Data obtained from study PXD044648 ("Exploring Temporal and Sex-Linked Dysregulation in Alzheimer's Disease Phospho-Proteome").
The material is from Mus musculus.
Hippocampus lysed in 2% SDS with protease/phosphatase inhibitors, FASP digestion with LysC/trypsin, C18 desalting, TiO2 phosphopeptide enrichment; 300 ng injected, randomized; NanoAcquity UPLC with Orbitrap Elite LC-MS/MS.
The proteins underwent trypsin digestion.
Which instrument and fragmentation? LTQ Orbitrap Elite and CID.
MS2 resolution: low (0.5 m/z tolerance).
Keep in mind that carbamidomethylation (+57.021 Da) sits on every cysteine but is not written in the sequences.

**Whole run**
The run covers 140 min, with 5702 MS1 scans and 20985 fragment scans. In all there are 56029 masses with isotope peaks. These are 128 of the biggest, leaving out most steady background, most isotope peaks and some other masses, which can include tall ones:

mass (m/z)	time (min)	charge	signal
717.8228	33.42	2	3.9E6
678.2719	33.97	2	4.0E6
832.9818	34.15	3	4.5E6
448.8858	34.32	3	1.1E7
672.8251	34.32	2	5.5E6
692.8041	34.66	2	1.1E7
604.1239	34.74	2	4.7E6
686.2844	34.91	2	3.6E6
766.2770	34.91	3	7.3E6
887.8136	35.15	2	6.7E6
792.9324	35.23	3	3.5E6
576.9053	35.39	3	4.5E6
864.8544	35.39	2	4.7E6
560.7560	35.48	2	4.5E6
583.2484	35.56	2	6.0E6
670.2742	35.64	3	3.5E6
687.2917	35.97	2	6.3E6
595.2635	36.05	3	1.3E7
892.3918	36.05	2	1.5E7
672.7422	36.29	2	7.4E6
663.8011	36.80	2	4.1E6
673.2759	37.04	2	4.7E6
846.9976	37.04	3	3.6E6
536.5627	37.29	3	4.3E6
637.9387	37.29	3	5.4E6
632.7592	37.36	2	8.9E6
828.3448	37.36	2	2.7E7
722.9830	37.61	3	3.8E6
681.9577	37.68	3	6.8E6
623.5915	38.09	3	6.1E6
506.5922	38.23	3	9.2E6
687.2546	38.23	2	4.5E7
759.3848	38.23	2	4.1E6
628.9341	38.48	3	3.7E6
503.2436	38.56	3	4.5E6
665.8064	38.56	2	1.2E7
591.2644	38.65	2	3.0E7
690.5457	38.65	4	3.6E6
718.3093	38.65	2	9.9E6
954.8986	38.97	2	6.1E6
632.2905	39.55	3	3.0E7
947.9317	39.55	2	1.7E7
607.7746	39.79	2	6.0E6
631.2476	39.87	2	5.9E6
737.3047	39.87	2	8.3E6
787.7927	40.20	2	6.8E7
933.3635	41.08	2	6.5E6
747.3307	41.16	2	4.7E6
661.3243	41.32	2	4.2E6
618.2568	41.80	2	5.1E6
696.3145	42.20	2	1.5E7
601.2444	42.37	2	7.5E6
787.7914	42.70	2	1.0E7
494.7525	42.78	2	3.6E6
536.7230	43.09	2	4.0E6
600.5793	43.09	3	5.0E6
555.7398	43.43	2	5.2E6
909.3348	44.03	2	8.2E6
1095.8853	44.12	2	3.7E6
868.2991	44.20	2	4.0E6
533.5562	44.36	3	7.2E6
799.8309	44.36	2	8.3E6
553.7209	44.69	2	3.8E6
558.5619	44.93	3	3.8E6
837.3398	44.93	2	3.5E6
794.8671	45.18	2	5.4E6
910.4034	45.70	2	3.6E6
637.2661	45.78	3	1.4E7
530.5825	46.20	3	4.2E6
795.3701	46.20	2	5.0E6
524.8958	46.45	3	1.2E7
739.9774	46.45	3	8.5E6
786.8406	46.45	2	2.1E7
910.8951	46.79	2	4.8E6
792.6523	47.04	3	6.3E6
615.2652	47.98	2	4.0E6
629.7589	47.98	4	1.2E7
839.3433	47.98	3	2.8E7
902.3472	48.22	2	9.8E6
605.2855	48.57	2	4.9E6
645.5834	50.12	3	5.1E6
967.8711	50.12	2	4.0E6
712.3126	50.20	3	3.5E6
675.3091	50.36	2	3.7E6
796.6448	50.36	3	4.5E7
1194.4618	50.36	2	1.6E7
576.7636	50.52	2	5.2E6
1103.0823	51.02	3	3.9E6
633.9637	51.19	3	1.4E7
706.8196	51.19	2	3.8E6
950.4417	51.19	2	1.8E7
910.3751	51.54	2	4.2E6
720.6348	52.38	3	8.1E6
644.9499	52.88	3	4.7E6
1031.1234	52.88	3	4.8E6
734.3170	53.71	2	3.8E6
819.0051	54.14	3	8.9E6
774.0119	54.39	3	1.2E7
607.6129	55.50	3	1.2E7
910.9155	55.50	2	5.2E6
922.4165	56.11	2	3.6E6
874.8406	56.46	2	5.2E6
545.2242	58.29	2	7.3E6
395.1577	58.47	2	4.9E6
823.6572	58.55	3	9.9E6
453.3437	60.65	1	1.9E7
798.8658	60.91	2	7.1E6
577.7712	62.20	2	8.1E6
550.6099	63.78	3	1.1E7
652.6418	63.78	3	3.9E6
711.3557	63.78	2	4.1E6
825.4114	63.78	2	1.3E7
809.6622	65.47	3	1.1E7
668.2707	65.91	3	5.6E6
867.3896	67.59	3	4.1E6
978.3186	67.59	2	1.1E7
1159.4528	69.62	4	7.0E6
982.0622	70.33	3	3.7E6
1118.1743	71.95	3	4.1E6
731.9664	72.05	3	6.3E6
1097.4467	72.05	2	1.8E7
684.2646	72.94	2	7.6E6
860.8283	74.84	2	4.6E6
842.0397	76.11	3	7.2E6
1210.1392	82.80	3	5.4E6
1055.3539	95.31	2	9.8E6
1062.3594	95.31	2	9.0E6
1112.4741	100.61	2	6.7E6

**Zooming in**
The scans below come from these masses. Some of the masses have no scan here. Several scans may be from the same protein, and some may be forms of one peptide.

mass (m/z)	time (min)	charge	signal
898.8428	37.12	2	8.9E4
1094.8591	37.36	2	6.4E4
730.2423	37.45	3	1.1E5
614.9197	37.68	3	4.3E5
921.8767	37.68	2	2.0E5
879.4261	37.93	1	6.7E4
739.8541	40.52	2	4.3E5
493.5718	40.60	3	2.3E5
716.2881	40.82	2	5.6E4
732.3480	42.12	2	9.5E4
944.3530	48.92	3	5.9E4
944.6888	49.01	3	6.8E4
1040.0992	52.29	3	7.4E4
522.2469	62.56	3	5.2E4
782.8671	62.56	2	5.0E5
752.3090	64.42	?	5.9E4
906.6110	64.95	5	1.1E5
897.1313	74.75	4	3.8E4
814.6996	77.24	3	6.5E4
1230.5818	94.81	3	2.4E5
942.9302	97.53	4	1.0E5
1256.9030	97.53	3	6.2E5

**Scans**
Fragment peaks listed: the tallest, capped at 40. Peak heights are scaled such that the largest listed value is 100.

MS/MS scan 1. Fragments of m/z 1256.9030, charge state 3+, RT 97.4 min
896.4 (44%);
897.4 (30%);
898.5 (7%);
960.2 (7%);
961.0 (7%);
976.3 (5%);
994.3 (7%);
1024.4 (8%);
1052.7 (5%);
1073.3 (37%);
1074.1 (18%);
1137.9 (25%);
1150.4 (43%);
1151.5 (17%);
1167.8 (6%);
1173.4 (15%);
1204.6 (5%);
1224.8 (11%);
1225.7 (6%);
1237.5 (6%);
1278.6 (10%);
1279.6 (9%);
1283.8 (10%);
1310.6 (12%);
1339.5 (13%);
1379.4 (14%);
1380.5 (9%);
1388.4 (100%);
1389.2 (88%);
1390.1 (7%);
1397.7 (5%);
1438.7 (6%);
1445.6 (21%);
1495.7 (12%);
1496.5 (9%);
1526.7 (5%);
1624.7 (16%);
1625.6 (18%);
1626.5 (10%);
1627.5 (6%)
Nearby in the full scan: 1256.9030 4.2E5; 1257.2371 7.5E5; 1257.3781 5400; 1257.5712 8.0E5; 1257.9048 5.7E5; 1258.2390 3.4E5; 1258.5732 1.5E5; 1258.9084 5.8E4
Peptide: EGS[Phospho]LGDELLPLGYAEPEPQEGASAGAPS[Phospho]PTLELASR
Reliability: tentative, 55%
Runners-up: EGS[Phospho]LGDELLPLGYAEPEPQEGASAGAPSPTLELAS[Phospho]R - doubtful, 25%; EGS[Phospho]LGDELLPLGYAEPEPQEGASAGAPSPT[Phospho]LELASR - doubtful, 10%
Positional isomers that this scan does not fully resolve.
Identified fragments (best match): 896.4 b9-H3PO4, 897.4 b9-H3PO4 iso1, 960.2 y19++, 976.3 b9-H2O, 994.3 b9, 1052.7 y10-H3PO4, 1073.3 y21++ or b10-H2O, 1137.9 y22++, 1150.4 y10, 1151.5 y10 iso1, 1173.4 y23++, 1278.6 y12, 1279.6 y12 iso1, 1310.6 b26++, 1339.5 y26++ or y27-H3PO4++, 1388.4 y27++, 1397.7 b14-H3PO4, 1495.7 b14, 1496.5 b14 iso1, 1526.7 b15-H3PO4, 1624.7 b15, 1625.6 b15 iso1

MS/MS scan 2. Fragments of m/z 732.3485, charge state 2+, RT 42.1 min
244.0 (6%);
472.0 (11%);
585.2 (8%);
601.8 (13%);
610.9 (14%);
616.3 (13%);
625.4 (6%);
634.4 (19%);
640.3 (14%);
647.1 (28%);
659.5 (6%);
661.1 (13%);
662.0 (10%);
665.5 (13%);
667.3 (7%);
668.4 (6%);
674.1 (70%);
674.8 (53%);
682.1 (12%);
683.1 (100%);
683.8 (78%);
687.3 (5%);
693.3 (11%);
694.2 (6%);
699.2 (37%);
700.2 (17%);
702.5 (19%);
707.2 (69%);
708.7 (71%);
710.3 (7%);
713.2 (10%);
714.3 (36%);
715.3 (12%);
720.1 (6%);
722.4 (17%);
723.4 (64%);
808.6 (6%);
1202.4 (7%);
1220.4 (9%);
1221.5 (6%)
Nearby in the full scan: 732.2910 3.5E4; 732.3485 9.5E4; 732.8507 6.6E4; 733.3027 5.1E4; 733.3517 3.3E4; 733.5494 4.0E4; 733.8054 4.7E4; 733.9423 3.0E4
Peptide: KDPSQTS[Phospho]PLGTPR
Reliability: tentative, 60%
Runners-up: KDPSQT[Phospho]SPLGTPR - doubtful, 10%; KDPS[Phospho]QTSPLGTPR - doubtful, 10%; KDPSQTSPLGT[Phospho]PR - doubtful, 5%
Positional isomers that this scan does not fully resolve.
Identified fragments (best match): 244.0 b2, 601.8 y11-H2O++, 610.9 y11++, 640.3 y6 or b6-NH3, 659.5 y12-H2O++, 683.1 parent-H3PO4++, 723.4 parent-H2O++, 1202.4 y11-H2O, 1220.4 y11, 1221.5 y11 iso1

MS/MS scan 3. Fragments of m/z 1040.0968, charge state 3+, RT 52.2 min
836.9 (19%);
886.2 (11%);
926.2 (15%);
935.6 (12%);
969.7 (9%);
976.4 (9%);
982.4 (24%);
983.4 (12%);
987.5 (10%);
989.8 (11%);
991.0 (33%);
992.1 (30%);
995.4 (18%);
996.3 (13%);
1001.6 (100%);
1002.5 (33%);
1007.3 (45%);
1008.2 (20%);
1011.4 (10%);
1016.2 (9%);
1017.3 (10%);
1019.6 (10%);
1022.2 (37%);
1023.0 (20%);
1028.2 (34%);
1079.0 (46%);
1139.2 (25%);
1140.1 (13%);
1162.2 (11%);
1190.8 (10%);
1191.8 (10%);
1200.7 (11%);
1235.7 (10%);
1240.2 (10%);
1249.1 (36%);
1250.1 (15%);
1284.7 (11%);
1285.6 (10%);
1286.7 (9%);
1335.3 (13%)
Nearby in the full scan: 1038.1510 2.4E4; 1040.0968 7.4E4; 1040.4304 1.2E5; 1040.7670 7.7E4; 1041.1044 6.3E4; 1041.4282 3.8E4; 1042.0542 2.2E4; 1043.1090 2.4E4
Peptide: SSSSTTASSS[Phospho]PSTVVHSAHSEAADSTEMGDK
Reliability: tentative, 40%
Runners-up: SSSSTTASSSPSTVVHSAHSEAADS[Phospho]TEMGDK - doubtful, 10%; SSSSTTASSSPS[Phospho]TVVHSAHSEAADSTEMGDK - doubtful, 10%; SSSSTTASS[Phospho]SPSTVVHSAHSEAADSTEMGDK - doubtful, 5%
Positional isomers that this scan does not fully resolve.
Identified fragments (best match): 836.9 y16++, 1007.3 parent-H3PO4+++, 1162.2 y22++, 1235.7 y25-H3PO4++, 1249.1 y24++, 1284.7 y25++, 1335.3 y26++ or b27++

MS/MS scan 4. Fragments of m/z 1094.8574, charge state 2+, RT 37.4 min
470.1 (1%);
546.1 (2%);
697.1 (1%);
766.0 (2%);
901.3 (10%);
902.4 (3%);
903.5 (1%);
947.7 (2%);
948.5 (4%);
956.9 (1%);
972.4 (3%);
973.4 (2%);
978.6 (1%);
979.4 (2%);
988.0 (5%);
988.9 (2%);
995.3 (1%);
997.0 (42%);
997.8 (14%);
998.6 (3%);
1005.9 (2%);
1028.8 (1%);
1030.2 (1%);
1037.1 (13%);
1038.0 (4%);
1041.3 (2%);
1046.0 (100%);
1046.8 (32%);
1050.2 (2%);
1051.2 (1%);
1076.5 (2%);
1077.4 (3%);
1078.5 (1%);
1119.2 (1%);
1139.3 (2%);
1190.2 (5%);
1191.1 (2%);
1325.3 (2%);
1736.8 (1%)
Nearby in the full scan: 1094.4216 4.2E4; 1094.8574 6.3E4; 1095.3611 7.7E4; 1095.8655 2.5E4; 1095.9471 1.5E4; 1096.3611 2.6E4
Peptide: RES[Phospho]DES[Phospho]GES[Phospho]APEEGGEGAR
Reliability: fairly confident, 85%
Identified fragments: 470.1 b4-H3PO4, 697.1 b5, 901.3 y9, 902.4 y9 iso1, 972.4 y10, 973.4 y10 iso1, 1041.3 y11-H3PO4, 1046.0 parent-H3PO4++, 1050.2 b8, 1051.2 b8 iso1, 1119.2 b9-H3PO4, 1139.3 y11, 1190.2 b10-H3PO4, 1191.1 b10-H3PO4 iso1

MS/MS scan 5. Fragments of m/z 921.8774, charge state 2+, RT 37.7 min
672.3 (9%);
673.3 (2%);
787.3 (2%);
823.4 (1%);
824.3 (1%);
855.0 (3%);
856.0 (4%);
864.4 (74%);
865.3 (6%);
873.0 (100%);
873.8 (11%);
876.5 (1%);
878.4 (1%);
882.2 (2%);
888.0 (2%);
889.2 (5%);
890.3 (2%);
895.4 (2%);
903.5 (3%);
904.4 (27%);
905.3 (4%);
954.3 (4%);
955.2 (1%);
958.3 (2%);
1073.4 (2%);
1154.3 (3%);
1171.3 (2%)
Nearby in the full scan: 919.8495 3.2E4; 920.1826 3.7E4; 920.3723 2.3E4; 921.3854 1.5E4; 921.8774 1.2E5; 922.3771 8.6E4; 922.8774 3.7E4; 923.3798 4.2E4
Peptide: CSLQREDS[Phospho]DGGTGGPAR
Reliability: fairly confident, 85%
Identified fragments: 672.3 y8, 787.3 y9, 873.0 parent-H3PO4++, 889.2 b7, 890.3 b7 iso1, 954.3 y10, 955.2 y10 iso1, 958.3 b8-H3PO4, 1073.4 b9-H3PO4, 1154.3 b9-NH3

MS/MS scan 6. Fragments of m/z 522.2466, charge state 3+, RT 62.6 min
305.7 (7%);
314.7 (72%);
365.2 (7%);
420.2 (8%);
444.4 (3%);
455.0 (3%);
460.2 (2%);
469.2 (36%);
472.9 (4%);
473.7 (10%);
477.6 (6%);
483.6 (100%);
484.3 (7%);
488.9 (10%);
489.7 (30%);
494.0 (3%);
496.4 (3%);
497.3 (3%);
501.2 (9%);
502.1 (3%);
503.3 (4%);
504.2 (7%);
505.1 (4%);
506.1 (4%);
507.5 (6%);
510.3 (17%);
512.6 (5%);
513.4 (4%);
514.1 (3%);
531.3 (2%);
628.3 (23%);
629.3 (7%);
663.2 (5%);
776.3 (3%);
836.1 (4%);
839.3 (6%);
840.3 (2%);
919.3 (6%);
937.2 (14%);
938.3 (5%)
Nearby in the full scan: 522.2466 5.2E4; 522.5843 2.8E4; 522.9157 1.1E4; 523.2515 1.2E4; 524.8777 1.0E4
Peptide: S[Phospho]PAEEELTPSAVVR
Reliability: fairly confident, 90%
Identified fragments: 314.7 y6++, 365.2 y7++, 420.2 b8-H3PO4++, 444.4 y4, 469.2 b8++, 489.7 parent-H3PO4+++, 531.3 y5, 628.3 y6, 629.3 y6 iso1, 836.1 b7, 839.3 b8-H3PO4, 840.3 b8-H3PO4 iso1, 937.2 b8, 938.3 b8 iso1

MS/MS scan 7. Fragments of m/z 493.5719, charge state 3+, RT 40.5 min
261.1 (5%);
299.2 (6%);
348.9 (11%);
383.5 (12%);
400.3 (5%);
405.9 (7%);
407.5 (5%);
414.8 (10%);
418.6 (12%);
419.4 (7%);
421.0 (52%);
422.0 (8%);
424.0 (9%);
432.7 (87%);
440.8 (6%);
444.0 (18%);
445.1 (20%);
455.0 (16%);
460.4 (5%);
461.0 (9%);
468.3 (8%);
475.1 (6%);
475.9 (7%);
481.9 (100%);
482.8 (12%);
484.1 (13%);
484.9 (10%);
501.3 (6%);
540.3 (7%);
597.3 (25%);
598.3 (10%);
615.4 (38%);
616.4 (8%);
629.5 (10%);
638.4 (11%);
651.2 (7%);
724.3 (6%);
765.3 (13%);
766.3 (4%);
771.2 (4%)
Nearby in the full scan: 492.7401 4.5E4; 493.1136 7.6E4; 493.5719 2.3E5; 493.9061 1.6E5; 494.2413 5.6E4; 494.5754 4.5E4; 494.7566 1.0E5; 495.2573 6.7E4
Peptide: RS[Phospho]PTENVNTPVGK
Reliability: fairly confident, 90%
Runners-up: RSPT[Phospho]ENVNTPVGK - doubtful, 10%
Positional isomers that this scan does not fully resolve.
Identified fragments (best match): 299.2 y6-H2O++, 348.9 y7-H2O++, 400.3 y4, 414.8 y8++, 421.0 b3, 422.0 b3 iso1, 432.7 b7++, 440.8 b8-H3PO4++, 461.0 parent-H3PO4+++, 501.3 y5, 615.4 y6, 616.4 y6 iso1, 629.5 b11-H2O++, 638.4 b11++, 651.2 b5, 765.3 b6

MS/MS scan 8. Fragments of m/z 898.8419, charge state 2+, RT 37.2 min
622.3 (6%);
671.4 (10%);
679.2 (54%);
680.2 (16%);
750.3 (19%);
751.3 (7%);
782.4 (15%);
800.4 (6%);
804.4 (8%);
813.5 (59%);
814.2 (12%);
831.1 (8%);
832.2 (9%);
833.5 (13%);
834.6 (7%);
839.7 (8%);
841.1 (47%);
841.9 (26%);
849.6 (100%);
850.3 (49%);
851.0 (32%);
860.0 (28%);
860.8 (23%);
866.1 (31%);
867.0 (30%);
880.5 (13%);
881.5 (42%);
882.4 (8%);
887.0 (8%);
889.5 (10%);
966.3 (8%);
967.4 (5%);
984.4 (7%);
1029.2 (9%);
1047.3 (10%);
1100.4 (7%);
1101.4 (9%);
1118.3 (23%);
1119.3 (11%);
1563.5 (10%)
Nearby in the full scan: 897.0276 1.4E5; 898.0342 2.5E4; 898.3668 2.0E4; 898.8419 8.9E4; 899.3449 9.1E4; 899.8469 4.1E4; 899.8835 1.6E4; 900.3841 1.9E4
Peptide: GNPEDSCASEAPGNS[Phospho]PK
Reliability: fairly confident, 90%
Identified fragments: 679.2 y6, 680.2 y6 iso1, 750.3 y7, 751.3 y7 iso1, 804.4 y15-H2O++, 813.5 y15++, 831.1 b8, 849.6 parent-H3PO4++, 966.3 y9, 967.4 y9 iso1, 1029.2 b10-H2O, 1047.3 b10, 1100.4 b11-H2O, 1101.4 b11-NH3, 1118.3 b11, 1119.3 b11 iso1

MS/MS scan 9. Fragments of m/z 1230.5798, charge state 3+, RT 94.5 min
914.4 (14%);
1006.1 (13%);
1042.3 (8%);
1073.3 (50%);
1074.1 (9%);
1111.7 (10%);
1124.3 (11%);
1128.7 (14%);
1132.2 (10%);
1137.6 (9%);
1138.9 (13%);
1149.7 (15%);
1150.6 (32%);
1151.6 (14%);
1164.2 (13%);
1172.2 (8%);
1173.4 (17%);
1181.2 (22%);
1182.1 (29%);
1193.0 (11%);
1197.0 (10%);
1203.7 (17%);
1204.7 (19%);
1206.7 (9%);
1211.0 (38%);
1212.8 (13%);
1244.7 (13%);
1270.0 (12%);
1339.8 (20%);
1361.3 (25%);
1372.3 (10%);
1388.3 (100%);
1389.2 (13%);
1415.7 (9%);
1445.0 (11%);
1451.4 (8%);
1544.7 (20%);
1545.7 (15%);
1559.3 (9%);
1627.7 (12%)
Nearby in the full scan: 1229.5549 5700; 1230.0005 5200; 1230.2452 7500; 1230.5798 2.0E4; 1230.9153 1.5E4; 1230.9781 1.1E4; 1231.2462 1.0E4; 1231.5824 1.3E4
Peptide: EGSLGDELLPLGYAEPEPQEGASAGAPS[Phospho]PTLELASR isolated at M+1
Reliability: tentative, 60%
Runners-up: EGSLGDELLPLGYAEPEPQEGASAGAPSPTLELAS[Phospho]R isolated at M+1 - doubtful, 20%; EGSLGDELLPLGYAEPEPQEGASAGAPSPT[Phospho]LELASR isolated at M+1 - doubtful, 10%
Positional isomers that this scan does not fully resolve.
Identified fragments (best match): 914.4 b9, 1073.3 y21++, 1124.3 y23-H3PO4++, 1137.6 y22++, 1150.6 y10, 1151.6 y10 iso1, 1164.2 y23-H2O++, 1197.0 b24-H2O++, 1270.0 b26++, 1339.8 y26++, 1388.3 y27++, 1415.7 b14, 1445.0 y28++, 1544.7 b15, 1545.7 b15 iso1

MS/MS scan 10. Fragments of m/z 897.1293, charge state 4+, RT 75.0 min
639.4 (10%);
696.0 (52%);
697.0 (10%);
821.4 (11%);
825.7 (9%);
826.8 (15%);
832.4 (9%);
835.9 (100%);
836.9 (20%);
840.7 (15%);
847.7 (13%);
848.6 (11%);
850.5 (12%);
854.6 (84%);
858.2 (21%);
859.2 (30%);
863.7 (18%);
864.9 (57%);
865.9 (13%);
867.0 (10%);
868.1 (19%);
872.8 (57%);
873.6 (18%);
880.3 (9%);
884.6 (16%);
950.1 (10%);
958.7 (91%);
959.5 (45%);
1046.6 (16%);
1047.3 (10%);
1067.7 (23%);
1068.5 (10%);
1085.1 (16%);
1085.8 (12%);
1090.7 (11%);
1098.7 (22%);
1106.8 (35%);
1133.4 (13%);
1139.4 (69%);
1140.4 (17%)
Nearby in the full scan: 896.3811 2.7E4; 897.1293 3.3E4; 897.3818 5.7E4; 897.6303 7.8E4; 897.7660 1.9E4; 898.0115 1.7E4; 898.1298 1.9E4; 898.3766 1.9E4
Peptide: M[Oxidation]LPHAPGVQMQAIPEDAIPEES[Phospho]GDEDEEDPDK
Reliability: doubtful, 35%
Runners-up: MLPHAPGVQM[Oxidation]QAIPEDAIPEES[Phospho]GDEDEEDPDK - doubtful, 25%
Positional isomers that this scan does not fully resolve.
Identified fragments (best match): 639.4 b12++, 696.0 b13++, 835.9 y14++, 872.8 parent-H3PO4++++, 958.7 b18++, 1098.7 y19++

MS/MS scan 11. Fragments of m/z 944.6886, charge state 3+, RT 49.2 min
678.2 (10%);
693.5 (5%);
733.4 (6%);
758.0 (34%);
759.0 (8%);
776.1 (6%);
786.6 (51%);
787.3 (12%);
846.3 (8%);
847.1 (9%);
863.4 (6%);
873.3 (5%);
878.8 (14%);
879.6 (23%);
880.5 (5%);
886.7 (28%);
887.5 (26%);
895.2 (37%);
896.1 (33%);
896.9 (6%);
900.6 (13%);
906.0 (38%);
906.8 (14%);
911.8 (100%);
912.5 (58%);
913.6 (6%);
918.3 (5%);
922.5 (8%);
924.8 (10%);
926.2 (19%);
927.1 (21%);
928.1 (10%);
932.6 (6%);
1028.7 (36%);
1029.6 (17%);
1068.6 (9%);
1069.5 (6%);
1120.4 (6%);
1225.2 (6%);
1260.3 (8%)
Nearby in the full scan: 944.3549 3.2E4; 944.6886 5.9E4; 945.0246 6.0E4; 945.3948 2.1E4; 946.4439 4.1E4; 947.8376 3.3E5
Peptide: NS[Phospho]T[Phospho]PSEPDSGQGPPAEEEEGEEEAAK isolated at M+1
Reliability: tentative, 50%
Runners-up: NST[Phospho]PS[Phospho]EPDSGQGPPAEEEEGEEEAAK isolated at M+1 - doubtful, 20%; NS[Phospho]TPS[Phospho]EPDSGQGPPAEEEEGEEEAAK isolated at M+1 - doubtful, 10%
Positional isomers that this scan does not fully resolve.
Identified fragments (best match): 678.2 b6-H3PO4, 733.4 y7, 758.0 y14++, 776.1 b6, 786.6 y15++, 873.3 b7, 878.8 y17++, 911.8 parent-H3PO4+++, 922.5 y18++, 1028.7 y20++, 1120.4 y10, 1260.3 b11

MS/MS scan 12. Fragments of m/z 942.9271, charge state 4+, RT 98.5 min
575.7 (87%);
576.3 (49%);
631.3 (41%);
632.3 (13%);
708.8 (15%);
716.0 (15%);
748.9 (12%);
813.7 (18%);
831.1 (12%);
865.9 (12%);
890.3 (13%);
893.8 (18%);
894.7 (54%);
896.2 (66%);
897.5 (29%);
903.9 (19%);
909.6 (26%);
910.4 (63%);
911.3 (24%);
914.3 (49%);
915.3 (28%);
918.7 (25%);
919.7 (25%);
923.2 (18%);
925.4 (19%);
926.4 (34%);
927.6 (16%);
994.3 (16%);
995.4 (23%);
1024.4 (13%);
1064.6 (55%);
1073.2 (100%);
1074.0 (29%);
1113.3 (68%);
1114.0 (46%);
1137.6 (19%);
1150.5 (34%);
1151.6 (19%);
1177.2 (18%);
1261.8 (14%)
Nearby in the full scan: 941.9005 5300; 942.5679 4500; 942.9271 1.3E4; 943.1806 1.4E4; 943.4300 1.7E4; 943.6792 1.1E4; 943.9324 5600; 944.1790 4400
Peptide: EGS[Phospho]LGDELLPLGYAEPEPQEGASAGAPSPTLELAS[Phospho]R
Reliability: doubtful, 30%
Runners-up: EGSLGDELLPLGYAEPEPQEGAS[Phospho]AGAPSPTLELAS[Phospho]R - doubtful, 10%; EGS[Phospho]LGDELLPLGYAEPEPQEGASAGAPS[Phospho]PTLELASR - doubtful, 10%
Positional isomers that this scan does not fully resolve.
Identified fragments (best match): 918.7 parent-H3PO4++++, 925.4 b18-H3PO4++, 994.3 b9, 1024.4 y20++ or y21-H3PO4++, 1073.2 y21++, 1137.6 y22++, 1150.5 y10, 1151.6 y10 iso1

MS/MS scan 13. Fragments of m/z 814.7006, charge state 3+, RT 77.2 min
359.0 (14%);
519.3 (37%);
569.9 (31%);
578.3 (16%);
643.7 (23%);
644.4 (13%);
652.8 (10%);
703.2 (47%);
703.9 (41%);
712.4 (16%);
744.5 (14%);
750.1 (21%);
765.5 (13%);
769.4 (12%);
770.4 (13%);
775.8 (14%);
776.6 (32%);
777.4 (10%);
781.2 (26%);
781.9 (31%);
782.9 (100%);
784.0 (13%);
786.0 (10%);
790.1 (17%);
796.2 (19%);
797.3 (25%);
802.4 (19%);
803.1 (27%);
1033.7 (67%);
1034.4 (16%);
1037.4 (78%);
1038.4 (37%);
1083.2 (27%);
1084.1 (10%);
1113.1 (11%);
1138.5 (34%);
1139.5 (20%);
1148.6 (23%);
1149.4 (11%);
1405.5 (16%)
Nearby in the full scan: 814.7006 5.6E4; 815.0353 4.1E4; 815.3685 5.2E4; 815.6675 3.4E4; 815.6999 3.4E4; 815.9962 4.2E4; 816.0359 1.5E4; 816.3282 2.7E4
Peptide: MQVPTAEEMSSLTPES[Phospho]SPELAK
Reliability: tentative, 40%
Runners-up: MQVPTAEEMSSLTPESS[Phospho]PELAK - doubtful, 20%
Positional isomers that this scan does not fully resolve.
Identified fragments (best match): 359.0 b3, 519.3 y9++, 569.9 y10++, 644.4 y6, 652.8 b12++, 703.2 b13++, 781.9 parent-H3PO4+++, 1033.7 y19-H2O++, 1037.4 y9, 1038.4 y9 iso1, 1083.2 y20-H2O++, 1113.1 b20++, 1138.5 y10, 1139.5 y10 iso1, 1148.6 b21++, 1405.5 b13

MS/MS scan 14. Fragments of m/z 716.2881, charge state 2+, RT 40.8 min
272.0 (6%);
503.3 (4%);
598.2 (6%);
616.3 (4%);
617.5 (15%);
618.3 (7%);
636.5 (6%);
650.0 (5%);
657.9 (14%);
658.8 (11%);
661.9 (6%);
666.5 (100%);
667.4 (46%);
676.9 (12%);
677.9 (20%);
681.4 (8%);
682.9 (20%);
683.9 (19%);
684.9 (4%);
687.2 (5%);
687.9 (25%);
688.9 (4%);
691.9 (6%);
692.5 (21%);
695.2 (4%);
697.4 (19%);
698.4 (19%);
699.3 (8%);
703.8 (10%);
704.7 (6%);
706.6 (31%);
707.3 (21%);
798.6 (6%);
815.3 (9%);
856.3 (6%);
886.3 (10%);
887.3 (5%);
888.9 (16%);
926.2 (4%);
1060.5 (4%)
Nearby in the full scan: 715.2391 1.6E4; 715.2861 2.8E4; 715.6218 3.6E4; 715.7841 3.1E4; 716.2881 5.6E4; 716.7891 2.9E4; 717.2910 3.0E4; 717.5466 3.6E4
Peptide: TGTGDIATCDS[Phospho]PR isolated at M+1
Reliability: tentative, 55%
Runners-up: TGTGDIAT[Phospho]CDSPR isolated at M+1 - doubtful, 10%
Positional isomers that this scan does not fully resolve.
Identified fragments (best match): 272.0 y2, 598.2 b7-H2O, 666.5 parent-H3PO4++, 706.6 parent-H2O++, 815.3 y6, 886.3 y7, 887.3 y7 iso1

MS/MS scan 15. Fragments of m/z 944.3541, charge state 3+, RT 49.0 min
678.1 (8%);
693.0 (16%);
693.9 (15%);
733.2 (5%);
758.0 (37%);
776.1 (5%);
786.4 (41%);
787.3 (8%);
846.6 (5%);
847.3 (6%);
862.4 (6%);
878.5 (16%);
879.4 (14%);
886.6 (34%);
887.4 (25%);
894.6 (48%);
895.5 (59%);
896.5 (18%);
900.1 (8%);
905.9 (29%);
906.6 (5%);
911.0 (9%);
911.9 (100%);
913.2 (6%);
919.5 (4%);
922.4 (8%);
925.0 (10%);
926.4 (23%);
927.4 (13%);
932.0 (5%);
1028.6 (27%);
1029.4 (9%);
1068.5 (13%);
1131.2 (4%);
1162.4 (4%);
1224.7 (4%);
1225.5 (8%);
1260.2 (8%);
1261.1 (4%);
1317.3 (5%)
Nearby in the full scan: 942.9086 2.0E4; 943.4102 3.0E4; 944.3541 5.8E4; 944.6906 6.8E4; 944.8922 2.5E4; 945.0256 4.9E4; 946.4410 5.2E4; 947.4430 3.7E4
Peptide: NS[Phospho]T[Phospho]PSEPDSGQGPPAEEEEGEEEAAK
Reliability: tentative, 40%
Runners-up: NST[Phospho]PS[Phospho]EPDSGQGPPAEEEEGEEEAAK - doubtful, 25%; NS[Phospho]TPS[Phospho]EPDSGQGPPAEEEEGEEEAAK - doubtful, 15%
Positional isomers that this scan does not fully resolve.
Identified fragments (best match): 678.1 b6-H3PO4, 733.2 y7, 758.0 y14++, 776.1 b6, 786.4 y15++, 847.3 b16-H2O++, 862.4 y8, 911.9 parent-H3PO4+++, 922.4 y18++, 1028.6 y20++, 1162.4 b11-H3PO4, 1260.2 b11, 1261.1 b11 iso1, 1317.3 b12

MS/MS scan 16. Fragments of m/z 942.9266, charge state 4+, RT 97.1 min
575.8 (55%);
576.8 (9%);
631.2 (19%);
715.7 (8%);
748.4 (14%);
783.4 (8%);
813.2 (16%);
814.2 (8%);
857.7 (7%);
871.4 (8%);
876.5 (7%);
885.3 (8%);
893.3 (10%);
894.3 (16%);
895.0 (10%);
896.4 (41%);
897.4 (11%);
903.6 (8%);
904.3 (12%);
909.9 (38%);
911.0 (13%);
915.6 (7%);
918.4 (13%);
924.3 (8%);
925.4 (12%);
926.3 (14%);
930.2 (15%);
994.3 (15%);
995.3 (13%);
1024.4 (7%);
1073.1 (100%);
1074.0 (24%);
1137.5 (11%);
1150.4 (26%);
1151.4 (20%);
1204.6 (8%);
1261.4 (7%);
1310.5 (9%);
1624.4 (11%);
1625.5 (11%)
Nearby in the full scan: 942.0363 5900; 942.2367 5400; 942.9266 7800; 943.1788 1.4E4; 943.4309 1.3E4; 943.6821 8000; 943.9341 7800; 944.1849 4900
Peptide: EGS[Phospho]LGDELLPLGYAEPEPQEGASAGAPSPTLELAS[Phospho]R
Reliability: leaning, 65%
Runners-up: EGS[Phospho]LGDELLPLGYAEPEPQEGASAGAPS[Phospho]PTLELASR - doubtful, 20%
Positional isomers that this scan does not fully resolve.
Identified fragments (best match): 575.8 y10++, 748.4 b14++, 896.4 b9-H3PO4, 897.4 b9-H3PO4 iso1, 918.4 parent-H3PO4++++, 925.4 b18-H3PO4++, 994.3 b9, 1073.1 y21++, 1137.5 y22++, 1150.4 y10, 1151.4 y10 iso1, 1310.5 b26++

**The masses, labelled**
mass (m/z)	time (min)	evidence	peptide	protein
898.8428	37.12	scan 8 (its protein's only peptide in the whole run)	GNPEDSCASEAPGNS[Phospho]PK	Cys1 (rests on one peptide)
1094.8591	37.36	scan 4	RES[Phospho]DES[Phospho]GES[Phospho]APEEGGEGAR	Atg9a
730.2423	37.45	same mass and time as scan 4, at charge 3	RES[Phospho]DES[Phospho]GES[Phospho]APEEGGEGAR	Atg9a
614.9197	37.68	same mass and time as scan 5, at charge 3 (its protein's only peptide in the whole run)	CSLQREDS[Phospho]DGGTGGPAR	Ttc9b (rests on one peptide)
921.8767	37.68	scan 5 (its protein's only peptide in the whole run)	CSLQREDS[Phospho]DGGTGGPAR	Ttc9b (rests on one peptide)
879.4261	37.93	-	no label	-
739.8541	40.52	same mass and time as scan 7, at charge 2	RS[Phospho]PTENVNTPVGK (site uncertain)	Madd
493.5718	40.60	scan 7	RS[Phospho]PTENVNTPVGK (site uncertain)	Madd
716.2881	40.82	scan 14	TGTGDIATCDS[Phospho]PR isolated at M+1 (uncertain)	Arhgef12, if the peptide is right
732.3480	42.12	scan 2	KDPSQTS[Phospho]PLGTPR (site uncertain)	Plekha6
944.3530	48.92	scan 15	NS[Phospho]T[Phospho]PSEPDSGQGPPAEEEEGEEEAAK (only a guess)	Hdgf, if the peptide is right
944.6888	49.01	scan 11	NS[Phospho]T[Phospho]PSEPDSGQGPPAEEEEGEEEAAK isolated at M+1 (site uncertain)	Hdgf
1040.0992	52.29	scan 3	SSSSTTASSS[Phospho]PSTVVHSAHSEAADSTEMGDK (only a guess)	Madd, if the peptide is right
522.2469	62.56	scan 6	S[Phospho]PAEEELTPSAVVR	Plekha6
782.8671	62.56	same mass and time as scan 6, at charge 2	S[Phospho]PAEEELTPSAVVR	Plekha6
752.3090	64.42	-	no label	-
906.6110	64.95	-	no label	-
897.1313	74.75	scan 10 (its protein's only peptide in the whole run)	M[Oxidation]LPHAPGVQMQAIPEDAIPEES[Phospho]GDEDEEDPDK (only a guess)	Hdac1, if the peptide is right (rests on one peptide)
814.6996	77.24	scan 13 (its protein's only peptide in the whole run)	MQVPTAEEMSSLTPES[Phospho]SPELAK (only a guess)	Brsk1, if the peptide is right (rests on one peptide)
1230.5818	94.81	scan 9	EGSLGDELLPLGYAEPEPQEGASAGAPS[Phospho]PTLELASR isolated at M+1 (site uncertain)	Kctd12
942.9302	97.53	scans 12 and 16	EGS[Phospho]LGDELLPLGYAEPEPQEGASAGAPSPTLELAS[Phospho]R (site uncertain)	Kctd12
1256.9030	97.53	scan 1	EGS[Phospho]LGDELLPLGYAEPEPQEGASAGAPS[Phospho]PTLELASR (site uncertain)	Kctd12

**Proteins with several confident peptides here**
- Scans 2 and 6: 2 peptides of Pleckstrin homology domain-containing family A member 6 (Plekha6, Q7TQG1). These scans cover residues 858-870 and 901-914 of its 1173 residues.